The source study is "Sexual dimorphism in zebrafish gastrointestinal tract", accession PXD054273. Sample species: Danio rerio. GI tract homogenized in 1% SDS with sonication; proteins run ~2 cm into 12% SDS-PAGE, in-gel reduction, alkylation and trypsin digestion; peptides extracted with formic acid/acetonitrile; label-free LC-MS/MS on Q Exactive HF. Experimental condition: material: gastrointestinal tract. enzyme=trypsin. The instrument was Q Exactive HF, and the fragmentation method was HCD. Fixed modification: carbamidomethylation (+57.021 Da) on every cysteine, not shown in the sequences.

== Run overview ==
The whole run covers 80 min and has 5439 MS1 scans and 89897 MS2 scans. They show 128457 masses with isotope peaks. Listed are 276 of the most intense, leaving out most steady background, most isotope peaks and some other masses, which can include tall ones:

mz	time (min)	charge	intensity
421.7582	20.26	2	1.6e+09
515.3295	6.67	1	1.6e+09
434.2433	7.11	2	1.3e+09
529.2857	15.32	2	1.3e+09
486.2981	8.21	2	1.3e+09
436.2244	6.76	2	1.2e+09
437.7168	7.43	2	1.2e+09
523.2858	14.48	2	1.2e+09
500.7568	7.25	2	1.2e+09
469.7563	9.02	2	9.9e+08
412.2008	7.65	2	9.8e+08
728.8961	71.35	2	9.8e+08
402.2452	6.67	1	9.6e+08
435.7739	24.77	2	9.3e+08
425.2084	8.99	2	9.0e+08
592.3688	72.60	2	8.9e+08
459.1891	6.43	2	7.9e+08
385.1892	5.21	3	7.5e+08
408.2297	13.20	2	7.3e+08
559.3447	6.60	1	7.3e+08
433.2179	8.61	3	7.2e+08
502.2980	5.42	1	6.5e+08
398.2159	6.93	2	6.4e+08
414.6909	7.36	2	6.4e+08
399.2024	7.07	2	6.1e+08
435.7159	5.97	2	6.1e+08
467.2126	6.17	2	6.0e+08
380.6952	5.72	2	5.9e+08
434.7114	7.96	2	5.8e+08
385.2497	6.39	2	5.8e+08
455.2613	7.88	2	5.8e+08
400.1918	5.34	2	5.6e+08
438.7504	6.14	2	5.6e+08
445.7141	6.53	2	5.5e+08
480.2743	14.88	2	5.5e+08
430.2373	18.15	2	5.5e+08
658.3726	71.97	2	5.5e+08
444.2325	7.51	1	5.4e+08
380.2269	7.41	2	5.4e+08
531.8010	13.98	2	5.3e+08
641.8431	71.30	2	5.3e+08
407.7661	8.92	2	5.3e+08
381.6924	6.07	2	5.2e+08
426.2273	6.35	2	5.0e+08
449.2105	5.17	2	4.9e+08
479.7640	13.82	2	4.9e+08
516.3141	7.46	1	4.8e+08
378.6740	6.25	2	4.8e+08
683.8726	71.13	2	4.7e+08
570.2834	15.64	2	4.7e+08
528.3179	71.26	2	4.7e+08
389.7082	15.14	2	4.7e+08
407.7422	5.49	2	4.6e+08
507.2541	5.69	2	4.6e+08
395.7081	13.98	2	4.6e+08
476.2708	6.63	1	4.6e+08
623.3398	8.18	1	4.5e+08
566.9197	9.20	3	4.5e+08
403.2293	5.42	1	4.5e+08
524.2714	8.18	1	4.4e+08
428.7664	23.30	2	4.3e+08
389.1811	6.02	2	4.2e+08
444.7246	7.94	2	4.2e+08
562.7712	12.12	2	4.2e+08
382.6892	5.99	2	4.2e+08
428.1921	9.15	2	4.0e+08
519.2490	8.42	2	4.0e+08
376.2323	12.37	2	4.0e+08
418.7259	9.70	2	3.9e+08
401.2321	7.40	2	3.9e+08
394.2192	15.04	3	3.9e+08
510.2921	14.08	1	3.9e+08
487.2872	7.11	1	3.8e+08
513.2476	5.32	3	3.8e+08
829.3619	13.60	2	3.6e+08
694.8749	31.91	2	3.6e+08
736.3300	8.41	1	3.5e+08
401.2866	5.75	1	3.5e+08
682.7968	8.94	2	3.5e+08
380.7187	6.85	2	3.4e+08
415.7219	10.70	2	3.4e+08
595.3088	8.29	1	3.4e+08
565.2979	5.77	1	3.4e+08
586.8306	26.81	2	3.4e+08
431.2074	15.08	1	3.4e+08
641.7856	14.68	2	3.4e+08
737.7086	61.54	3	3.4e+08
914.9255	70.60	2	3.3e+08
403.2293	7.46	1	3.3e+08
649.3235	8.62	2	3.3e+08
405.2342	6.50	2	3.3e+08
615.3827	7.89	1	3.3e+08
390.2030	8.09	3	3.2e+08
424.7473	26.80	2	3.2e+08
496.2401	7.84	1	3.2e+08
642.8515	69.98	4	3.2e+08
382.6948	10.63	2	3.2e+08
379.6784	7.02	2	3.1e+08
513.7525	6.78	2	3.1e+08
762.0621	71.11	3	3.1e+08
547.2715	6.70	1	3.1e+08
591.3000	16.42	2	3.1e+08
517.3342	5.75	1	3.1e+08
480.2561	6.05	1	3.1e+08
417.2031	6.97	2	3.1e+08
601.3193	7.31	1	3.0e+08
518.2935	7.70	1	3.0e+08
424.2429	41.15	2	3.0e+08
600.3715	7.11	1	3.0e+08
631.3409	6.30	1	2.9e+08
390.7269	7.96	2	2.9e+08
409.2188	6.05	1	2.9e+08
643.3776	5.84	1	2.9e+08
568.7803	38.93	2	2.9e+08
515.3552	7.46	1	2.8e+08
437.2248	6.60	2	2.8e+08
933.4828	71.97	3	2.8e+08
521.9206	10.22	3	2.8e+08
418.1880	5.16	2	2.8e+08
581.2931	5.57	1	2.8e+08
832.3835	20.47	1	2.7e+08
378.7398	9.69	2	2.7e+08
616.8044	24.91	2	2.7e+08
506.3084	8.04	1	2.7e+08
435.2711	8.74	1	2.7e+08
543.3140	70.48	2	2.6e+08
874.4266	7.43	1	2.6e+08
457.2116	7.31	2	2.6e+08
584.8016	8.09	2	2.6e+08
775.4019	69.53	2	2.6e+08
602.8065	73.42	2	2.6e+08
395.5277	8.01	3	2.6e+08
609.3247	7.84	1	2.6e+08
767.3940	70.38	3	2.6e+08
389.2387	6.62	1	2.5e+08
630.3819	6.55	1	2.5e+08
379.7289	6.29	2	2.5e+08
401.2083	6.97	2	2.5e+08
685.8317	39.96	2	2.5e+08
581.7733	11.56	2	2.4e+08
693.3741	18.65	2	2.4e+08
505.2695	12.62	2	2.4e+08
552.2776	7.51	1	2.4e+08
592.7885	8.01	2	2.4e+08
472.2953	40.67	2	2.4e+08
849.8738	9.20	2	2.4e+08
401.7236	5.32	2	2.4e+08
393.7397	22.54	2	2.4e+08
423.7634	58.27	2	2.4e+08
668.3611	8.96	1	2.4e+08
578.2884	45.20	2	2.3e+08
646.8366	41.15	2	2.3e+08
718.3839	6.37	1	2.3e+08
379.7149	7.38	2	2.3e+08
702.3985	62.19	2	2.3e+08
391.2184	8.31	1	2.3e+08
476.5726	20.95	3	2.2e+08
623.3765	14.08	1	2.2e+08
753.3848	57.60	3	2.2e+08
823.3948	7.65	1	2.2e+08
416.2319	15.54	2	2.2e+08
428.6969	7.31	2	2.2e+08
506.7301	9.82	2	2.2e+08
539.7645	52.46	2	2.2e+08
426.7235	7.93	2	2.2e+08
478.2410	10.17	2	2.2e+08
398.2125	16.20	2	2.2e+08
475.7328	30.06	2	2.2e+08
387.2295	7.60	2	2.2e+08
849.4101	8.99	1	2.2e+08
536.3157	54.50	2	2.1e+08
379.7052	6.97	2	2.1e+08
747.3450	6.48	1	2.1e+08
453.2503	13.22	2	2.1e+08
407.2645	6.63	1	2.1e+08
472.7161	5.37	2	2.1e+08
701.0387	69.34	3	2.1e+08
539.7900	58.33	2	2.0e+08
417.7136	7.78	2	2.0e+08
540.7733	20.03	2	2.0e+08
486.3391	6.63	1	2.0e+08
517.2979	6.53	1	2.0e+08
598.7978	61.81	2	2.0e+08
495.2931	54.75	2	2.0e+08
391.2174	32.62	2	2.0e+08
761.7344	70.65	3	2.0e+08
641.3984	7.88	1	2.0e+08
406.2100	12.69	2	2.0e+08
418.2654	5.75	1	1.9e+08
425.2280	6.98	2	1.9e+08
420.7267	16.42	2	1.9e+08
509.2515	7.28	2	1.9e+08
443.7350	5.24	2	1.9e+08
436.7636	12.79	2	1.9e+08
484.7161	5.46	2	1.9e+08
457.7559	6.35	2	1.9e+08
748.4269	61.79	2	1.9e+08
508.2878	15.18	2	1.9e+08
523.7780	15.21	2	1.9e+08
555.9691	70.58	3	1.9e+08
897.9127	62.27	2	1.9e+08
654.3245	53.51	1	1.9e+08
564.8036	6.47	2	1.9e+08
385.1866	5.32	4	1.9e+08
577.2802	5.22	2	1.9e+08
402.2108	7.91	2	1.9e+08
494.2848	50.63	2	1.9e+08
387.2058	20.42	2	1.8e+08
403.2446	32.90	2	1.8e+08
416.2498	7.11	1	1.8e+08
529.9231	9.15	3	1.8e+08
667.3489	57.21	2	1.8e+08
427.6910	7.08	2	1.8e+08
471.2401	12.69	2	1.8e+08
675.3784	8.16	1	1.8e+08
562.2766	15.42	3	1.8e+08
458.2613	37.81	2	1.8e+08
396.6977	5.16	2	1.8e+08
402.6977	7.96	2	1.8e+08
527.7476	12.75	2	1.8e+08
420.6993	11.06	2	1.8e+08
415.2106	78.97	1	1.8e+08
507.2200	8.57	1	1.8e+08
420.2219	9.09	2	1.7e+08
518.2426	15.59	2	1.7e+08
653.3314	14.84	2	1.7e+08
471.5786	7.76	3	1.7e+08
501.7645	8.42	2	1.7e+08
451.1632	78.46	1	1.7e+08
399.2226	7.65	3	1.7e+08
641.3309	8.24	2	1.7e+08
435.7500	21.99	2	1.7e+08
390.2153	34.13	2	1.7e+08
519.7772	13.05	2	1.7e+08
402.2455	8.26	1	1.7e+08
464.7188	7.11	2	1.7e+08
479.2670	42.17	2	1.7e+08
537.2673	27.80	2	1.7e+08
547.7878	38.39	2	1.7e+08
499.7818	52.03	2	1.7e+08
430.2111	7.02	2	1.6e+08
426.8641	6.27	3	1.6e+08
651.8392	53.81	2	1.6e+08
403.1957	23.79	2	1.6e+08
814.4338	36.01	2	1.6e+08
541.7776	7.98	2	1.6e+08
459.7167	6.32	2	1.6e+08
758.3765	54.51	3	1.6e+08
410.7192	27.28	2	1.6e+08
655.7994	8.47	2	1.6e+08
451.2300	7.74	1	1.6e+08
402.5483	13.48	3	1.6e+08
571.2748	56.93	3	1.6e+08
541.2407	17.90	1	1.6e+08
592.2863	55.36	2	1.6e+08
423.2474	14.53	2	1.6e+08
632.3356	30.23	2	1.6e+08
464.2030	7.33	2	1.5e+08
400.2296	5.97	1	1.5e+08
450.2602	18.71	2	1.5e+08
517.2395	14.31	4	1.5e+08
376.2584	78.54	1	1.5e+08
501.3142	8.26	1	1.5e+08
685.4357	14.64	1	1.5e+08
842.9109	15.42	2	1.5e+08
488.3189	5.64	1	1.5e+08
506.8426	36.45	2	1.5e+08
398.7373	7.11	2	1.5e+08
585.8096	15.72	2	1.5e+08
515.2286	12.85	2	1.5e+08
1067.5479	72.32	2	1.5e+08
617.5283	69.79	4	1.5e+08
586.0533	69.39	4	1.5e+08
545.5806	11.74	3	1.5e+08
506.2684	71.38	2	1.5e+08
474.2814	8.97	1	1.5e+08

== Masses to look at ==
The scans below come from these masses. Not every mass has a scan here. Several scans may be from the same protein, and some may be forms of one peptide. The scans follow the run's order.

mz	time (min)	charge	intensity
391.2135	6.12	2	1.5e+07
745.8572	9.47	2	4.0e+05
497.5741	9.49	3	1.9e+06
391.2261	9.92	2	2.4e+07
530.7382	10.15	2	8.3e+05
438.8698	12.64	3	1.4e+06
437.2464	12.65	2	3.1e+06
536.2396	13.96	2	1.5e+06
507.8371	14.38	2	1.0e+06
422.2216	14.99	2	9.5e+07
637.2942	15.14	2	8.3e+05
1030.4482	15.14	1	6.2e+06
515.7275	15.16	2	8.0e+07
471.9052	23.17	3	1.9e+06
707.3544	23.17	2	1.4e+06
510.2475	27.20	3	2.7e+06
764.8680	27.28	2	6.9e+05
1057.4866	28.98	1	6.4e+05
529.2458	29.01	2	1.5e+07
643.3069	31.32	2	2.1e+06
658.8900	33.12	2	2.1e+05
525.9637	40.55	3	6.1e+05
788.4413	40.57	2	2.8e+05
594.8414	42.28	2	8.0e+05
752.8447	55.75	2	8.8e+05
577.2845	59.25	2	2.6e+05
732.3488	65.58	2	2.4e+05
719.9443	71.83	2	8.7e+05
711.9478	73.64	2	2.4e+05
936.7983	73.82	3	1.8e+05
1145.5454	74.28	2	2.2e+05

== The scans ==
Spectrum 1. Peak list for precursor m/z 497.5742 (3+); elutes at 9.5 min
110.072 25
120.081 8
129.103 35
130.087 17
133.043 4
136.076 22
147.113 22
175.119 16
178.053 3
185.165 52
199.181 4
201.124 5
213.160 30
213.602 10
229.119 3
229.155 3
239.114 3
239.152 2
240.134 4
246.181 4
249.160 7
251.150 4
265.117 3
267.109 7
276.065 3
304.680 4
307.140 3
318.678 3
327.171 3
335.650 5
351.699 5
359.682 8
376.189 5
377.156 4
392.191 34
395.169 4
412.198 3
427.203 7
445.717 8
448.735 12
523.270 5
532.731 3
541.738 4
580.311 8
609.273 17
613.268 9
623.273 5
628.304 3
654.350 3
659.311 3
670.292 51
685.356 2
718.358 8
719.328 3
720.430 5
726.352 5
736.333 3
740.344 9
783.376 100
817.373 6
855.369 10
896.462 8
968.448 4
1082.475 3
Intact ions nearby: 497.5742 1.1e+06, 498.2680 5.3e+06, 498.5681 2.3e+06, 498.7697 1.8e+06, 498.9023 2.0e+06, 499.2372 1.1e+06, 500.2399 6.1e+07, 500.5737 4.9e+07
Peptide call: HEQKIDCGGGYVK 99%
Assignments: {"imm. H": 110.072, "y1-H2O": 129.103, "y1-NH3": 130.087, "imm. C(cam)": 133.043, "imm. Y": 136.076, "y1": 147.113, "y2-NH3": 229.155, "a2": 239.114, "y2": 246.181, "b2": 267.109, "b5²⁺": 318.678, "b6²⁺": 376.189, "b3-H2O": 377.156, "b3": 395.169, "b4": 523.270, "b10-H2O²⁺": 532.731, "b10²⁺": 541.738, "y6": 580.311, "b11²⁺": 623.273, "y7": 740.344, "y8": 855.369, "y9": 968.448, "b10": 1082.475}

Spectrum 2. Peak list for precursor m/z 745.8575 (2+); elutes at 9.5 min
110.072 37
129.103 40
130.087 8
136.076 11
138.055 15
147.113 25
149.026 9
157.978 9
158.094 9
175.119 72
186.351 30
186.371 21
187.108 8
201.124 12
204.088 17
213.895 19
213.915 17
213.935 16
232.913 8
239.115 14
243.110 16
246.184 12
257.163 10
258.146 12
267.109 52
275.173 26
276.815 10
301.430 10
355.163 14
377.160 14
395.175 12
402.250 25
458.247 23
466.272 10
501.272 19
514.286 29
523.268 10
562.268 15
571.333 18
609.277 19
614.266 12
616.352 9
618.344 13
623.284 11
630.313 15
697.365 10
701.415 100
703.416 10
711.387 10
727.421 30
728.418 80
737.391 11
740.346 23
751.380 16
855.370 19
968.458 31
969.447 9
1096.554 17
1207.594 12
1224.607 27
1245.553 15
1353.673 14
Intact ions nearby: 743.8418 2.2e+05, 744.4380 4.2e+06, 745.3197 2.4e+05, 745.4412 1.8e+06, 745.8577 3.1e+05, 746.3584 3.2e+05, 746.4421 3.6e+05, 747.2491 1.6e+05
The same neutral mass as scan 1, at another charge and at about the same time. Recurring here: that scan's b3, b4, b11²⁺, y1, y2, y7, y8 and y9.
Peptide call: HEQKIDCGGGYVK 99%
Assignments: {"imm. H": 110.072, "y1-H2O": 129.103, "y1-NH3": 130.087, "imm. Y": 136.076, "y1": 147.113, "a2": 239.115, "y2": 246.184, "b2": 267.109, "b3-H2O": 377.160, "b3": 395.175, "y4": 466.272, "b4": 523.268, "b11-H2O²⁺": 614.266, "b5-H2O": 618.344, "b11²⁺": 623.284, "y7": 740.346, "b6": 751.380, "y8": 855.370, "y9": 968.458, "y10": 1096.554, "y11-NH3": 1207.594, "y11": 1224.607, "b11": 1245.553, "y12": 1353.673}

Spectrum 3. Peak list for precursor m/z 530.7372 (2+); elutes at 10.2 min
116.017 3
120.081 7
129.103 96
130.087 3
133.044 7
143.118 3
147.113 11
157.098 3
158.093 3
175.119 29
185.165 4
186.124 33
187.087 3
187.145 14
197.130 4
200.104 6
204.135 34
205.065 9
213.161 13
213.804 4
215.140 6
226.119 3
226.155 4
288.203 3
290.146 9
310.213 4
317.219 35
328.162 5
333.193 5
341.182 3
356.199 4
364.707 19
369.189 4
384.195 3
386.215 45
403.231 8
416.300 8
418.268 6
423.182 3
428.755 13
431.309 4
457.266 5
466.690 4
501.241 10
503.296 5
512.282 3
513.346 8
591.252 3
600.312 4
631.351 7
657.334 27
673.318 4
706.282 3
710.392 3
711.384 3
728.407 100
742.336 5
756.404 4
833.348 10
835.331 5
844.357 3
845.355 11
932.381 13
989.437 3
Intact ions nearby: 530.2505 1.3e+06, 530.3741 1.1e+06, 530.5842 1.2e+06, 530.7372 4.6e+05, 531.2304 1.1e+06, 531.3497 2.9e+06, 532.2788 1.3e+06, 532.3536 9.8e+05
Peptide call: KPEDWDDR 90%
Assignments: {"y1-NH3": 158.093, "y1": 175.119, "b2": 226.155, "y2": 290.146, "y7²⁺": 466.690, "y4": 591.252, "y5": 706.282, "y6": 835.331, "y7": 932.381}

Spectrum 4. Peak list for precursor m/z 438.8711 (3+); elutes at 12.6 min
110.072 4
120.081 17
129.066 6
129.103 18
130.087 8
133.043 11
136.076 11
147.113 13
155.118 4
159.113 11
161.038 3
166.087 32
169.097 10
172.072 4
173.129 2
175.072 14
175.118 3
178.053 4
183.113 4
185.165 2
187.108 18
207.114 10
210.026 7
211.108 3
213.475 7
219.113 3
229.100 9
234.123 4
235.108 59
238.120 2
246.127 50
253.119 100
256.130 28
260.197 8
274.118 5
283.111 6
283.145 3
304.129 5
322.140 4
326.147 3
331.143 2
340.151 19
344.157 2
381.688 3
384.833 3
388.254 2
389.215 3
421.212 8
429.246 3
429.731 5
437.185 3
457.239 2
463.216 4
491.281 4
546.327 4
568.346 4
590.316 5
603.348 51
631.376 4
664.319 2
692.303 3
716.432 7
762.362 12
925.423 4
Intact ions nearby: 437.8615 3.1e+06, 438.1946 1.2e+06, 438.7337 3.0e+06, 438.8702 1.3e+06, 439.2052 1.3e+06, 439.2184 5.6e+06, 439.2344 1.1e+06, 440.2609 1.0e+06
Peptide call: AGNFYGDAEKDK 70%
Assignments: {"imm. F": 120.081, "b2": 129.066, "y1-H2O": 129.103, "y1-NH3": 130.087, "imm. Y": 136.076, "y1": 147.113, "y3-NH3²⁺": 187.108, "y7²⁺": 381.688, "y8²⁺": 463.216, "y5": 590.316, "y7": 762.362, "y8": 925.423}

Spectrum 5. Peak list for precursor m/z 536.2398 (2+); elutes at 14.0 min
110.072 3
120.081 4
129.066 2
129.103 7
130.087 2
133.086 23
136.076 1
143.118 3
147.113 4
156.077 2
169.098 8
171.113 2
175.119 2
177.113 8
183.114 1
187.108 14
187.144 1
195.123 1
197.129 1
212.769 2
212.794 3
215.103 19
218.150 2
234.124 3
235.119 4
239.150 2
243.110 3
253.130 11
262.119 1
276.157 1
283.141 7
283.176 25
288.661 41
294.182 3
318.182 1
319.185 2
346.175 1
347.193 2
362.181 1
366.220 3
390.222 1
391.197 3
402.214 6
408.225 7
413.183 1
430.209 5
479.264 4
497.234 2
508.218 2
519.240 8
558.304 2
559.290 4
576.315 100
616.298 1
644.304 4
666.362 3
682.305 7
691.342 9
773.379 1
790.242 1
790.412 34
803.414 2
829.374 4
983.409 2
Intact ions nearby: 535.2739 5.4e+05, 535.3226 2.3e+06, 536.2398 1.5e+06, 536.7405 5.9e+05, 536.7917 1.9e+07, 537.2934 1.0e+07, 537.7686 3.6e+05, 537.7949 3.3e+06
Peptide call: AGNFYGDAEK 90%
Assignments: {"imm. F": 120.081, "b2": 129.066, "y1-H2O": 129.103, "y1-NH3": 130.087, "imm. Y": 136.076, "y1": 147.113, "b3": 243.110, "y2": 276.157, "y3": 347.193, "y5": 519.240, "y6": 682.305, "y7": 829.374, "y9-NH3": 983.409}

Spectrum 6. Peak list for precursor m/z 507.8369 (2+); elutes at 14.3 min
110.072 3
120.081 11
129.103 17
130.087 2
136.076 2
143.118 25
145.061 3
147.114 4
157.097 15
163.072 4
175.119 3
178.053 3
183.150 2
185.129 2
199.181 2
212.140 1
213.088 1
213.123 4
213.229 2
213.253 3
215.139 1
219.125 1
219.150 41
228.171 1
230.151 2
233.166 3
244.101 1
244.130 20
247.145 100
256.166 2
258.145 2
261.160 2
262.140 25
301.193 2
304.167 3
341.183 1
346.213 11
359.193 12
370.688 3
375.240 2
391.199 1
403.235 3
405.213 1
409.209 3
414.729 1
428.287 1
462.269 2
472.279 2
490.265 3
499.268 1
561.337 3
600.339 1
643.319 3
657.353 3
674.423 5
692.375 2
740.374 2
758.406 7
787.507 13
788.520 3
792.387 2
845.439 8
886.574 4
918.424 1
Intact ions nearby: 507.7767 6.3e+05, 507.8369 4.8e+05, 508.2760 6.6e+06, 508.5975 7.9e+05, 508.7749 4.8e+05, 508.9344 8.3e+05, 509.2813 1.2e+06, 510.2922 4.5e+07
Peptide call: KVIIVSTVR 90%
Assignments: {"y1": 175.119, "b2": 228.171, "y3": 375.240, "y4": 462.269, "y5": 561.337, "y6": 674.423, "y7": 787.507, "y8": 886.574}

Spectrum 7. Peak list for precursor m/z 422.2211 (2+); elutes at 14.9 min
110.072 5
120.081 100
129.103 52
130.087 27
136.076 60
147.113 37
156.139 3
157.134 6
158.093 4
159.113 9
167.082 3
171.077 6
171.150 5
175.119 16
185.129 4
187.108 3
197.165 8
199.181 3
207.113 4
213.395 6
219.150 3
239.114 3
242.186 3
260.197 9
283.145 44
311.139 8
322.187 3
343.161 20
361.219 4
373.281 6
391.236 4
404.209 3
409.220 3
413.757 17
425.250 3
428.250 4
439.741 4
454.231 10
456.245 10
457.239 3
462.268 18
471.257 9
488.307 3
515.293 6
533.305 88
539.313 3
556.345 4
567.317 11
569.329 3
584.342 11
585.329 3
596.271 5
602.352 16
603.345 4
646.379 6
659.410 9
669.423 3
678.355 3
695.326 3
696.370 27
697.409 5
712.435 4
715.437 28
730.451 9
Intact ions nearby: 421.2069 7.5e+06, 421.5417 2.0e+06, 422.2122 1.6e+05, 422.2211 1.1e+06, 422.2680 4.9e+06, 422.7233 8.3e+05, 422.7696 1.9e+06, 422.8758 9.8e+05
Peptide call: FYATSVR 95%
Assignments: {"imm. F": 120.081, "imm. Y": 136.076, "y1-NH3": 158.093, "int SV-CO": 159.113, "y1": 175.119, "int SV": 187.108, "a2": 283.145, "b2": 311.139, "y3": 361.219, "y4": 462.268, "y5-H2O": 515.293, "y5": 533.305, "y6-H2O": 678.355, "y6": 696.370}

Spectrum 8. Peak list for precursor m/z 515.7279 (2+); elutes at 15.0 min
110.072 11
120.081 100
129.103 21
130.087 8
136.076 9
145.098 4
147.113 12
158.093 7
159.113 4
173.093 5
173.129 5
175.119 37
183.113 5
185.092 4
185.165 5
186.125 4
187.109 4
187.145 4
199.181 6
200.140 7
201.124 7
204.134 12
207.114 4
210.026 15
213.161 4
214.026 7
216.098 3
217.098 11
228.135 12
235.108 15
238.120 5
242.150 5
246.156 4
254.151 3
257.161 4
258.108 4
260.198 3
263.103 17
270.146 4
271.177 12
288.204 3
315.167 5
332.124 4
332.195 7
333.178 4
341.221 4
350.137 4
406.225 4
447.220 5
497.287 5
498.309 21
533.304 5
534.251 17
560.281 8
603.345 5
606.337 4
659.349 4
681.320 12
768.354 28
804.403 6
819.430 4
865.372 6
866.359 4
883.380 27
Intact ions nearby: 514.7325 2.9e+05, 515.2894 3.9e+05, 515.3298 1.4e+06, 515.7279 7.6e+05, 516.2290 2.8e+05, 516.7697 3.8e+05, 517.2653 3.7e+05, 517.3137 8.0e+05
Peptide call: FDSFSNEGK 99%
Assignments: {"imm. F": 120.081, "y1-H2O": 129.103, "y1-NH3": 130.087, "y1": 147.113, "y2-H2O": 186.125, "y2-NH3": 187.109, "y2": 204.134, "a2": 235.108, "b2": 263.103, "y3-H2O": 315.167, "b3-H2O": 332.124, "y3": 333.178, "b3": 350.137, "y4": 447.220, "y5": 534.251, "y6": 681.320, "y7": 768.354, "y8-H2O": 865.372, "y8-NH3": 866.359, "y8": 883.380}

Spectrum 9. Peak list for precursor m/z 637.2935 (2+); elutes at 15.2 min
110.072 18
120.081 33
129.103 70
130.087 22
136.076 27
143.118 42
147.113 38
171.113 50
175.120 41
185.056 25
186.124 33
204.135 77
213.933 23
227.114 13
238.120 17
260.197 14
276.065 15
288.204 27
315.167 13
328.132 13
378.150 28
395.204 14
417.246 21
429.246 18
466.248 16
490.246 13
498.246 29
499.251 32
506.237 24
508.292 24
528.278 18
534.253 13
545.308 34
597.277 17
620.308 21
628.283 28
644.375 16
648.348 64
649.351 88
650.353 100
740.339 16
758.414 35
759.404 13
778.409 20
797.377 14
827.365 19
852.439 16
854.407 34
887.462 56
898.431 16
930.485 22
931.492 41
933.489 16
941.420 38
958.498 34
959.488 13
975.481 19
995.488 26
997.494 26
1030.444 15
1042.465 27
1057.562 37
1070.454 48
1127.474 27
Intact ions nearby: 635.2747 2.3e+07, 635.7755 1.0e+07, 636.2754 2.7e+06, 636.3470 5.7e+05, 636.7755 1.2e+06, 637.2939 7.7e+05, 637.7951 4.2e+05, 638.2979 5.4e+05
Relative to scan 8, this peptide measures about 243.13 Da heavier. The peaks in common include that scan's y1, y2 and y5. Moved by the same mass: that scan's b2 to 506.237 (b4 here).
Peptide call: SRFDSFSNEGK 99%
Assignments: {"imm. F": 120.081, "y1-H2O": 129.103, "y1-NH3": 130.087, "y1": 147.113, "y2-H2O": 186.124, "y2": 204.135, "b2-NH3": 227.114, "y3-H2O": 315.167, "b4": 506.237, "y5": 534.253, "b6": 740.339, "b7": 827.365, "b8": 941.420, "y9": 1030.444, "a9": 1042.465, "b9": 1070.454, "b10": 1127.474}

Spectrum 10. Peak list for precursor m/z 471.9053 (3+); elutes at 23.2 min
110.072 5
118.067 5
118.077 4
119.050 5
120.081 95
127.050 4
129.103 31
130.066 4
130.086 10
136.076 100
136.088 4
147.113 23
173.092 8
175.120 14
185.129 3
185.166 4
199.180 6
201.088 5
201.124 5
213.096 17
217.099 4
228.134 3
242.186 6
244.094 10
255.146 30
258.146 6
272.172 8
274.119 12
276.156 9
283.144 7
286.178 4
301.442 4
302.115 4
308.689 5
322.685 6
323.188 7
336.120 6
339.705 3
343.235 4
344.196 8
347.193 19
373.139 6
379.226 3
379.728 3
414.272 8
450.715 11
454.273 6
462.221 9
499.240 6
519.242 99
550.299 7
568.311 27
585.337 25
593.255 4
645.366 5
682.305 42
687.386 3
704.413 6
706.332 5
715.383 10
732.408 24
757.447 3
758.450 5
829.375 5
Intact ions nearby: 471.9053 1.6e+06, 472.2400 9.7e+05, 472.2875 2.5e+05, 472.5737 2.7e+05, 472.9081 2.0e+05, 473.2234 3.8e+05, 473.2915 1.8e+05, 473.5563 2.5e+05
Against scan 5, the neutral mass is about 342.23 Da heavier. Recurring here: that scan's y1, y2, y3, y5, y6 and y7. Shifted by that mass: scan 5's b3 to 585.337 (b6 here).
Peptide call: KLTAGNFYGDAEK 99%
Assignments: {"imm. F": 120.081, "y1-H2O": 129.103, "y1-NH3": 130.086, "imm. Y": 136.076, "y1": 147.113, "int TA": 173.092, "int AE": 201.088, "b2": 242.186, "int GDA": 244.094, "y2-H2O": 258.146, "y2": 276.156, "int LTA": 286.178, "int YGD": 336.120, "b3": 343.235, "y3": 347.193, "int GDAE": 373.139, "b4": 414.272, "y4": 462.221, "y5": 519.242, "b6-NH3": 568.311, "b6": 585.337, "y6": 682.305, "a7": 704.413, "b7-NH3": 715.383, "b7": 732.408, "y7": 829.375}

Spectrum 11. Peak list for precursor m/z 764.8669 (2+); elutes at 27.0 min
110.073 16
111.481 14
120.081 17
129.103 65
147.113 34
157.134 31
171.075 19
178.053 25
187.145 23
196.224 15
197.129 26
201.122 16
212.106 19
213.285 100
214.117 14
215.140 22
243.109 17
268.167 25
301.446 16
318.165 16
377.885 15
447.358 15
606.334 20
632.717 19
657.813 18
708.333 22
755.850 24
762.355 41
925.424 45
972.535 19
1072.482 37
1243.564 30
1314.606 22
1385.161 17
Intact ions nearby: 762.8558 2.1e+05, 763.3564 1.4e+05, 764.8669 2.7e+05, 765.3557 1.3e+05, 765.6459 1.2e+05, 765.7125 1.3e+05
Peptide call: LTAGNFYGDAEKDK 99%
Assignments: {"imm. F": 120.081, "y1-H2O": 129.103, "y1": 147.113, "a2": 187.145, "b2-H2O": 197.129, "b2": 215.140, "int AGN": 243.109, "b3-H2O": 268.167, "y12²⁺": 657.813, "y13²⁺": 708.333, "p-H2O²⁺": 755.850, "y7": 762.355, "y8": 925.424, "y9": 1072.482, "y11": 1243.564, "y12": 1314.606}

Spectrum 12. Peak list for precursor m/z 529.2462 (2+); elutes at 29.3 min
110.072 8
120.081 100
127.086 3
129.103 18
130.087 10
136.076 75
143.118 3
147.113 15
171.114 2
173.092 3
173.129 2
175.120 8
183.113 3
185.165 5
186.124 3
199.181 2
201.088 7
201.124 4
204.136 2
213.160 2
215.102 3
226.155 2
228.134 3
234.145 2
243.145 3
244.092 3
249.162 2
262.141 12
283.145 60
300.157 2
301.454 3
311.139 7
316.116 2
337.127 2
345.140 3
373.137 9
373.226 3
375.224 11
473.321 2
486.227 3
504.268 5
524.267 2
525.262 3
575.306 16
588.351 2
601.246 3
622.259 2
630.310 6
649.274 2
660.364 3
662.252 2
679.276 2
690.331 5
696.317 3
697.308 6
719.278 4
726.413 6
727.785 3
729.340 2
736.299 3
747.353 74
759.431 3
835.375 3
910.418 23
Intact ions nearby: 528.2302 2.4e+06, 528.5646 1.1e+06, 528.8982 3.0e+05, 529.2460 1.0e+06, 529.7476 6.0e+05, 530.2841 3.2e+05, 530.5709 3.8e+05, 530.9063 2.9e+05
Peptide call: FYGDAELDK 99%
Assignments: {"imm. F": 120.081, "y1-H2O": 129.103, "y1-NH3": 130.087, "imm. Y": 136.076, "y1": 147.113, "int AE-CO": 173.092, "int AE": 201.088, "int GDA": 244.092, "y2": 262.141, "a2": 283.145, "b2": 311.139, "int DAE": 316.116, "int GDAE": 373.137, "y3": 375.224, "y4": 504.268, "y5": 575.306, "y6": 690.331, "y7-H2O": 729.340, "y7": 747.353, "y8": 910.418}

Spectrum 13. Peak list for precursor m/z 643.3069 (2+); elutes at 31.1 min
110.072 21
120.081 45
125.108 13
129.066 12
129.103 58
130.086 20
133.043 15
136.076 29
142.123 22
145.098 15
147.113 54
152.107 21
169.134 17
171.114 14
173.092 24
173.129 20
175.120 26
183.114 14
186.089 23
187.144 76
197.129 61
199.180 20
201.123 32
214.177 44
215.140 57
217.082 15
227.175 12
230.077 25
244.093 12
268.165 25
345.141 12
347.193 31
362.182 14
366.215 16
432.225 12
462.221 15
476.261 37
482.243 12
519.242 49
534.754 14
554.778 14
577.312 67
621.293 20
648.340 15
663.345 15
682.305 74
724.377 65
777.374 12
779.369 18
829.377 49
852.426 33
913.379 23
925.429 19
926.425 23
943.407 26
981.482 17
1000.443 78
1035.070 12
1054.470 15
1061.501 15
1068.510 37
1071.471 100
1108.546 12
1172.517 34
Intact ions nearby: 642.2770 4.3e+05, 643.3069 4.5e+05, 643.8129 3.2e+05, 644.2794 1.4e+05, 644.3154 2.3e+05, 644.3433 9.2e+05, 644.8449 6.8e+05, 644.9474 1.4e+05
Against scan 10, the neutral mass is about 128.09 Da lighter. Shared peaks include that scan's y1, y3, y4, y5, y6 and y7. Shifted by that mass: scan 10's b3 to 215.140 (b2 here).
Peptide call: LTAGNFYGDAEK 99%
Assignments: {"imm. F": 120.081, "int AG": 129.066, "y1-H2O": 129.103, "y1-NH3": 130.086, "imm. Y": 136.076, "int TA-CO": 145.098, "y1": 147.113, "int TA": 173.092, "a2": 187.144, "b2-H2O": 197.129, "b2": 215.140, "int GDA": 244.093, "b3-H2O": 268.165, "y3": 347.193, "y4": 462.221, "y5": 519.242, "y6": 682.305, "y7": 829.377, "y8": 943.407, "y9": 1000.443, "y10": 1071.471, "y11": 1172.517}

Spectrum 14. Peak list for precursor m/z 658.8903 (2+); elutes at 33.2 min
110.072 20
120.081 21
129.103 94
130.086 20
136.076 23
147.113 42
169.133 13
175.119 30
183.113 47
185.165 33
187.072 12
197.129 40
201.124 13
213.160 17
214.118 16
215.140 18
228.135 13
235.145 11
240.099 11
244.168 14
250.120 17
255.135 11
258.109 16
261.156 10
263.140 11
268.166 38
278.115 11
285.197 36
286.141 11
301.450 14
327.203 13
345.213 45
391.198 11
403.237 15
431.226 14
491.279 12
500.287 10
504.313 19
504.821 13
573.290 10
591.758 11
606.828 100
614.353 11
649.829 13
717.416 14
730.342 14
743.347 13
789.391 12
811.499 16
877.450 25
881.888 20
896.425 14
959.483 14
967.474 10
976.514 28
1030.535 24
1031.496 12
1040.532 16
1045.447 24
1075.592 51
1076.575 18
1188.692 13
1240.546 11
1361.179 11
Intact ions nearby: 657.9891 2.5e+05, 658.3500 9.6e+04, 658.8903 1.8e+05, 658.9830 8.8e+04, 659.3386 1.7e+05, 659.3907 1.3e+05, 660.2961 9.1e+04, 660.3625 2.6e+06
Peptide call: KIVVCTLVTAGR 90%
Assignments: {"y1": 175.119, "y7": 717.416, "y8": 877.450, "y9-NH3": 959.483, "y9": 976.514, "y10": 1075.592, "y11": 1188.692}

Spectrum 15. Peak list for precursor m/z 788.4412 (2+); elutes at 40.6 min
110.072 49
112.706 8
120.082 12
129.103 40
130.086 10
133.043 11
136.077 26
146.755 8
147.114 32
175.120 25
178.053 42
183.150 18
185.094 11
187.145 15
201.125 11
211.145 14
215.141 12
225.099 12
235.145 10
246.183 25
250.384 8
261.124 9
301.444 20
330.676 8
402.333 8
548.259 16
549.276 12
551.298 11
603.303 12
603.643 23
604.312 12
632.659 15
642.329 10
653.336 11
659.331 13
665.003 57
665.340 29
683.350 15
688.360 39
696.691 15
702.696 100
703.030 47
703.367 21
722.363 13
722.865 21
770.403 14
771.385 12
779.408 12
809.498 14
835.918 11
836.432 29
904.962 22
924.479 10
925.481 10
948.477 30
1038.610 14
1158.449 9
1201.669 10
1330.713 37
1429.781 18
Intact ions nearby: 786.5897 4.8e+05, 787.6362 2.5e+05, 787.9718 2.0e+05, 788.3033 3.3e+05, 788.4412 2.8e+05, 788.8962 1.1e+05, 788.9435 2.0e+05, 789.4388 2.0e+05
Peptide call: TLILRPDQTYEVK 99%
Assignments: {"y1-H2O": 129.103, "y1-NH3": 130.086, "imm. Y": 136.077, "y1": 147.114, "a2": 187.145, "b2": 215.141, "y2": 246.183, "b7": 809.498, "b9": 1038.610, "b10": 1201.669, "b11": 1330.713, "b12": 1429.781}

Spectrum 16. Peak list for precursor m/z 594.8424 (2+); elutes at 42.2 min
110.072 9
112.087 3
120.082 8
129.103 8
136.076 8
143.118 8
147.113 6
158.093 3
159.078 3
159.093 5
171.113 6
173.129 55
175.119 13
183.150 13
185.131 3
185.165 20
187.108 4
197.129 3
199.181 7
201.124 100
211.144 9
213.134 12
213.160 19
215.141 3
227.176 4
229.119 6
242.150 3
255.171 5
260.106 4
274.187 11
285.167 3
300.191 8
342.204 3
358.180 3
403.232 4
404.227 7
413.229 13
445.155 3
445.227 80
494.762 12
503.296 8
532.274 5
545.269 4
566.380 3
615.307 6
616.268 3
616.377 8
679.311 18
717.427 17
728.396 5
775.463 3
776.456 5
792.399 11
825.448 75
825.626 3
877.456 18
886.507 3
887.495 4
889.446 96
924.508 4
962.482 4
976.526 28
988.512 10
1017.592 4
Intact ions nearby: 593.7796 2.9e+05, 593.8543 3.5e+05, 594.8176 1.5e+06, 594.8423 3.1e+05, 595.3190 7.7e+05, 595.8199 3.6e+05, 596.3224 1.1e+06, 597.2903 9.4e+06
Relative to scan 14, this peptide measures about 128.10 Da lighter. The peaks in common include that scan's y1, y7, y8 and y9.
Peptide call: IVVCTLVTAGR 99%
Assignments: {"imm. R-NH3": 112.087, "y1-NH3": 158.093, "y1": 175.119, "a2": 185.165, "b2": 213.160, "y3-H2O": 285.167, "y4": 404.227, "y5": 503.296, "y6": 616.377, "y7": 717.427, "y8": 877.456, "b8": 886.507, "y9": 976.526}
Further peaks fit a co-eluting peptide: SLVPLM[Oxidation]EEVR (2+), giving b2 201.124, y2 274.187, b3 300.191, y3 403.232, y4 532.274, y5 679.311, y6 792.399, y7 889.446, y8 988.512

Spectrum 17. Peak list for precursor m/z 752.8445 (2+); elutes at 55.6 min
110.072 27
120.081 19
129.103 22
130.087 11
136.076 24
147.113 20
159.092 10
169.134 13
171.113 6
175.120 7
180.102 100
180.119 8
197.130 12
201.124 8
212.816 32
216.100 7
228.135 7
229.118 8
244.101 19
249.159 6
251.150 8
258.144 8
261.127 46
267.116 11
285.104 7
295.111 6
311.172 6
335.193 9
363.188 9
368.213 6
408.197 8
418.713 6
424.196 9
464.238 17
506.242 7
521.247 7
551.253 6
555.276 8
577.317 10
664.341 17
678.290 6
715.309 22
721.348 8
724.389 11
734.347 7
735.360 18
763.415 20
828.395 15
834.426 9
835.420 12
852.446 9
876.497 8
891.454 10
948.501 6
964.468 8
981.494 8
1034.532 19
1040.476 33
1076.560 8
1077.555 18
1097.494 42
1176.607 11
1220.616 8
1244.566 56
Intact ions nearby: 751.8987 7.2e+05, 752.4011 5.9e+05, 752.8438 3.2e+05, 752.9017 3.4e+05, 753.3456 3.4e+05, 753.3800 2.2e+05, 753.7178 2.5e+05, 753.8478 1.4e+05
Peptide call: IM[Oxidation]FGPDICGYSTK 99%
Assignments: {"imm. F": 120.081, "y1-H2O": 129.103, "y1-NH3": 130.087, "imm. Y": 136.076, "y1": 147.113, "b2-CH4SO": 197.130, "b2": 261.127, "y3": 335.193, "b3": 408.197, "y5": 555.276, "y6": 715.309, "y7": 828.395, "y9": 1040.476, "y10": 1097.494, "y11": 1244.566}

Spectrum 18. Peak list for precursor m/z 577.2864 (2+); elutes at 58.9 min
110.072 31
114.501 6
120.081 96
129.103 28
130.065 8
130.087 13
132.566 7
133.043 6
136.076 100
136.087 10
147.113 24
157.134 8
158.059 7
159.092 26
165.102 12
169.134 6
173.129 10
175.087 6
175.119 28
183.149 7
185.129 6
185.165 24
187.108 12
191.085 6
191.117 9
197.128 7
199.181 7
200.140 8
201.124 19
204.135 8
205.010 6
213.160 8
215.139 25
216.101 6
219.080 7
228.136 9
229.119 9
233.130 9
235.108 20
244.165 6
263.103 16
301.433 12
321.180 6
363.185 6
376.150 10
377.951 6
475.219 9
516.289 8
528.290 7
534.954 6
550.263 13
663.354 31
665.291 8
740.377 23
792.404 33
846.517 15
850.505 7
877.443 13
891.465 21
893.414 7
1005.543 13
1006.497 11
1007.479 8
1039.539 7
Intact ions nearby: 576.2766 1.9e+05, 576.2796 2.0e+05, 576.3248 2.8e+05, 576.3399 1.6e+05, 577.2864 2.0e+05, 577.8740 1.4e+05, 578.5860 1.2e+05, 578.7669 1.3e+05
Peptide call: FDVEFNINR 95%
Assignments: {"imm. F": 120.081, "y1": 175.119, "a2": 235.108, "b2": 263.103, "y4": 516.289, "y5": 663.354, "y6": 792.404, "y7": 891.465, "y8": 1006.497}

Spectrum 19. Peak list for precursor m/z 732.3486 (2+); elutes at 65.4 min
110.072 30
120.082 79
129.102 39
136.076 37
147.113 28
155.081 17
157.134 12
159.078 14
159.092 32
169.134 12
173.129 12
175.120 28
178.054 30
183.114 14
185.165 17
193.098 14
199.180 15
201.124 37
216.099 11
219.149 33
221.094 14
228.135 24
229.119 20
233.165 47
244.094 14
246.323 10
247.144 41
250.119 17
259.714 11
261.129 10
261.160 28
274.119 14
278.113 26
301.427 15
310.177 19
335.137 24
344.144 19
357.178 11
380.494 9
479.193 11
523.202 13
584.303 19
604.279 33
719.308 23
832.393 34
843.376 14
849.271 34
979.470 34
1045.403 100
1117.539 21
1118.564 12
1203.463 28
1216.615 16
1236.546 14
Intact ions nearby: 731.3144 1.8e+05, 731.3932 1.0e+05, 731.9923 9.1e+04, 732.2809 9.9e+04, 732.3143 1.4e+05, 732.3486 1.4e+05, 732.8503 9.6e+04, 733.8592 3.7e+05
Peptide call: LNEQFLDGDAWR 99%
Assignments: {"imm. F": 120.082, "imm. W": 159.092, "y1": 175.120, "b2": 228.135, "int GDA": 244.094, "b3": 357.178, "y5": 604.279, "y6": 719.308, "y7": 832.393, "b7-NH3": 843.376, "y8": 979.470, "y10": 1236.546}

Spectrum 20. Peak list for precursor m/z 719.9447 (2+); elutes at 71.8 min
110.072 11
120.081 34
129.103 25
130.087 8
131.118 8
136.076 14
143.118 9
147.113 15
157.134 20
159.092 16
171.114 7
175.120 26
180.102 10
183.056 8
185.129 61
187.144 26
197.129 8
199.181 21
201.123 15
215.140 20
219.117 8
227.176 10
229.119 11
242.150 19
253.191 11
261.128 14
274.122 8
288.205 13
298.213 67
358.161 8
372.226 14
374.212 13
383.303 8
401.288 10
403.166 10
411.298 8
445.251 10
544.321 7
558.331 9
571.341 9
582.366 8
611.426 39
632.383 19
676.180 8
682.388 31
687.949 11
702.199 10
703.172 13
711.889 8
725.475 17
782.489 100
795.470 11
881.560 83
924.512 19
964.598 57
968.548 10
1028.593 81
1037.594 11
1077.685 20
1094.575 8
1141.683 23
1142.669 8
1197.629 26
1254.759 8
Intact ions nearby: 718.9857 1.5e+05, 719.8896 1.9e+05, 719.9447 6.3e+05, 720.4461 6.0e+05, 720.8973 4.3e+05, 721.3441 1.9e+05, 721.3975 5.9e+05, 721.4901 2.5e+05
Peptide call: ALLIM[Oxidation]VGNPIILR 99%
Assignments: {"a2": 157.134, "y1": 175.120, "b2": 185.129, "int LL-CO": 199.181, "int LL": 227.176, "int IM[Oxidation]": 261.128, "y2": 288.205, "b3": 298.213, "int LIM[Oxidation]": 374.212, "a4": 383.303, "y3": 401.288, "b4": 411.298, "b5": 558.331, "y10²⁺": 571.341, "y5": 611.426, "p-CH4SO²⁺": 687.949, "y6": 725.475, "y7": 782.489, "y8": 881.560, "y9-CH4SO": 964.598, "y9": 1028.593, "y10-CH4SO": 1077.685, "y10": 1141.683, "y11": 1254.759}

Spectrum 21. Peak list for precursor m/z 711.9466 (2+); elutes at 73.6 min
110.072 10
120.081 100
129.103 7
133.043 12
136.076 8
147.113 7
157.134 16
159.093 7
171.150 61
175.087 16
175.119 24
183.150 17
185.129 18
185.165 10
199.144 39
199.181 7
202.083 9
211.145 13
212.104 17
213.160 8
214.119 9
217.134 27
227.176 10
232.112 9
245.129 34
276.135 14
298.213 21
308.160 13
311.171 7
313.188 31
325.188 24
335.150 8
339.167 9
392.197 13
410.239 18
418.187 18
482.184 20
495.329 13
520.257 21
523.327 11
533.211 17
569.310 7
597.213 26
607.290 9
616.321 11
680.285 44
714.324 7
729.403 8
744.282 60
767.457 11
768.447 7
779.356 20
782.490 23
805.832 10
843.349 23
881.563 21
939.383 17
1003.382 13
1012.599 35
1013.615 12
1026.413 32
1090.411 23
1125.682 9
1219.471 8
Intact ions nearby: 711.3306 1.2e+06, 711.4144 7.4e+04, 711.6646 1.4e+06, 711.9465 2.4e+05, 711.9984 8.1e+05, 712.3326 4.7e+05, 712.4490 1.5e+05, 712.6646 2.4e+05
Relative to scan 20, the neutral mass is about 16.00 Da lighter. Recurring here: that scan's b2, b3, y1, y7 and y8. Shifted by that mass: that scan's y9 to 1012.599, y10 to 1125.682.
Peptide call: ALLIMVGNPIILR 90%
Assignments: {"a2": 157.134, "y1": 175.119, "b2": 185.129, "b3": 298.213, "y7": 782.490, "y8": 881.563, "y9": 1012.599, "y10": 1125.682}
Further peaks fit a co-eluting peptide: VVNPLPFFQSCVFDM[Oxidation]CR (3+), giving b2 199.144, b3 313.188, y2 335.150, b4 410.239, y3 482.184, b5 523.327, y4 597.213, y5 744.282, y6 843.349, y7 1003.382, y8 1090.411

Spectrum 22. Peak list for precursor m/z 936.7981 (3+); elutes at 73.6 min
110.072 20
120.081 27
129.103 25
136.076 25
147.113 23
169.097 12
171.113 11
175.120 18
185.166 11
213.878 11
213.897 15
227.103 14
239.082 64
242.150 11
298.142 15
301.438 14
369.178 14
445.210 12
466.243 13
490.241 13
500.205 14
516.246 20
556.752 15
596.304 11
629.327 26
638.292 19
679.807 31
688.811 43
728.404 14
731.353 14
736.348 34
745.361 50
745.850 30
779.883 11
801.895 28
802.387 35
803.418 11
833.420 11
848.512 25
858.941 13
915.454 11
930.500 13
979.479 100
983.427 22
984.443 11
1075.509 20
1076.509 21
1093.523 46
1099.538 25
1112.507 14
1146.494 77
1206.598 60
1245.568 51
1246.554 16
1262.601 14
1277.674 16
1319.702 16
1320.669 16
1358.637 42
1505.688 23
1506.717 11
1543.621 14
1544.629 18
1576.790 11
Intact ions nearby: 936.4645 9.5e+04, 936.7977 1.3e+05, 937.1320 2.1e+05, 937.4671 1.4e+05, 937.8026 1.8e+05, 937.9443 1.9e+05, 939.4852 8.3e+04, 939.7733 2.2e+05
Peptide call: CKDDELTHLYTLILNPDQTYEVK 90%
Assignments: {"imm. H": 110.072, "y1-H2O": 129.103, "imm. Y": 136.076, "y1": 147.113, "y8²⁺": 490.241, "b8²⁺": 500.205, "b9²⁺": 556.752, "b10²⁺": 638.292, "b11-H2O²⁺": 679.807, "b11²⁺": 688.811, "b12-H2O²⁺": 736.348, "b12²⁺": 745.361, "b13²⁺": 801.895, "b15²⁺": 915.454, "y8": 979.479, "y9-H2O": 1075.509, "y9-NH3": 1076.509, "y9": 1093.523, "b9": 1112.507, "y10": 1206.598, "y11": 1319.702}
Further peaks fit a co-eluting peptide: APEAFLVYCEIDSFGR (2+), giving b2 169.097, y1 175.120, b3 298.142, b4 369.178, y4 466.243, b5 516.246, b6 629.327, y8 983.427, y9 1146.494, y11 1358.637

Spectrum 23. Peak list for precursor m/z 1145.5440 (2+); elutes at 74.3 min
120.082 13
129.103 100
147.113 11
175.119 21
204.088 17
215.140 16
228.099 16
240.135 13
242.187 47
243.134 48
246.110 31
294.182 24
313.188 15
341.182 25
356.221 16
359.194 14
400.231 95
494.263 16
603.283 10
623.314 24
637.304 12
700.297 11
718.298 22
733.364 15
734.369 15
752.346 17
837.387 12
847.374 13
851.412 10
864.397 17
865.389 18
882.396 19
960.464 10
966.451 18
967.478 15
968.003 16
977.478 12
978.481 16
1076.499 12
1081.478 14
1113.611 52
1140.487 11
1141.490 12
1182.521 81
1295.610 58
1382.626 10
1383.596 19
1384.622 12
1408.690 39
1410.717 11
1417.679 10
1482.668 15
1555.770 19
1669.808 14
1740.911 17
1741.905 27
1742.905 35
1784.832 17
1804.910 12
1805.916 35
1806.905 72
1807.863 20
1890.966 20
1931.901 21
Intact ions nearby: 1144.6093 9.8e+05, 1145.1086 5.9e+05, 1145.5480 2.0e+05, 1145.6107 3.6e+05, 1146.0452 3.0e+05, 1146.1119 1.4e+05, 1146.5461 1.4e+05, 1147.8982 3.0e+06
Peptide call: SGTIFDNFLITDDVEEAEKF 99%
Assignments: {"imm. F": 120.082, "b3-H2O": 228.099, "b3": 246.110, "y2": 294.182, "b4-H2O": 341.182, "b4": 359.194, "y4": 494.263, "b6-H2O": 603.283, "y5": 623.314, "b7-NH3": 718.298, "y6": 752.346, "y7": 851.412, "b8-H2O": 864.397, "b8-NH3": 865.389, "b8": 882.396, "y8": 966.451, "b9-H2O": 977.478, "y9": 1081.478, "y10": 1182.521, "y11": 1295.610, "y12": 1408.690, "y13": 1555.770, "y14": 1669.808, "y15": 1784.832, "y16": 1931.901}

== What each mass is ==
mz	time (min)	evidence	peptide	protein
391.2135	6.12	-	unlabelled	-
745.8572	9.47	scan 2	HEQKIDCGGGYVK	calr3a
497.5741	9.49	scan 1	HEQKIDCGGGYVK	calr3a
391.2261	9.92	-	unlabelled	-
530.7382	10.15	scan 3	KPEDWDDR	a variant or close relative of calr3a
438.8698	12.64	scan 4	AGNFYGDAEKDK (uncertain)	a variant or close relative of calr3a, if the peptide is right
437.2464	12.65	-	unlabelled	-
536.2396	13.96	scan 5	AGNFYGDAEK	a variant or close relative of calr3a
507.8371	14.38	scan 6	KVIIVSTVR	mov10b.1
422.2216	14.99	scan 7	FYATSVR	a variant or close relative of calr3a
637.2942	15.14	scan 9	SRFDSFSNEGK	calr3a
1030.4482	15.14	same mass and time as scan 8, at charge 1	FDSFSNEGK	calr3a
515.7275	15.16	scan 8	FDSFSNEGK	calr3a
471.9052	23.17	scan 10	KLTAGNFYGDAEK	a variant or close relative of calr3a
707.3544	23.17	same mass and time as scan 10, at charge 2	KLTAGNFYGDAEK	a variant or close relative of calr3a
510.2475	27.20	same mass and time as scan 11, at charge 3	LTAGNFYGDAEKDK	a variant or close relative of calr3a
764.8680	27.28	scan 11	LTAGNFYGDAEKDK	a variant or close relative of calr3a
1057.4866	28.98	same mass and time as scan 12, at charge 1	FYGDAELDK	calr3a
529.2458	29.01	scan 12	FYGDAELDK	calr3a
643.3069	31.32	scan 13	LTAGNFYGDAEK	a variant or close relative of calr3a
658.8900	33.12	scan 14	KIVVCTLVTAGR	mov10b.1
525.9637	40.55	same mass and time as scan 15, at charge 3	TLILRPDQTYEVK	calr3a
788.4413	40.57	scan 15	TLILRPDQTYEVK	calr3a
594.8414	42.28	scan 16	IVVCTLVTAGR	mov10b.1
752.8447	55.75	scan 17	IM[Oxidation]FGPDICGYSTK	calr3a
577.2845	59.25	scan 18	FDVEFNINR	a variant or close relative of mov10b.1
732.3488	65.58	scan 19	LNEQFLDGDAWR	a variant or close relative of calr3a
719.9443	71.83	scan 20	ALLIM[Oxidation]VGNPIILR	mov10b.1
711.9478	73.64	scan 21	ALLIMVGNPIILR	mov10b.1
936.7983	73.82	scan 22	CKDDELTHLYTLILNPDQTYEVK	a variant or close relative of calr3a
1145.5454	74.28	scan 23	SGTIFDNFLITDDVEEAEKF	calr3a

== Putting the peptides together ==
- Scans 1, 2, 3, 5, 7, 8, 9, 10, 11, 12, 13, 15, 17, 19, 22 and 23: 15 peptides of Calreticulin (calr3a, Q6PE26) or of its close relatives. Scan 4 may belong here too.
- Scans 6, 14, 16, 18, 20 and 21: 5 peptides of Putative helicase mov-10-B.1 (mov10b.1, Q1LXK4) or of its close relatives.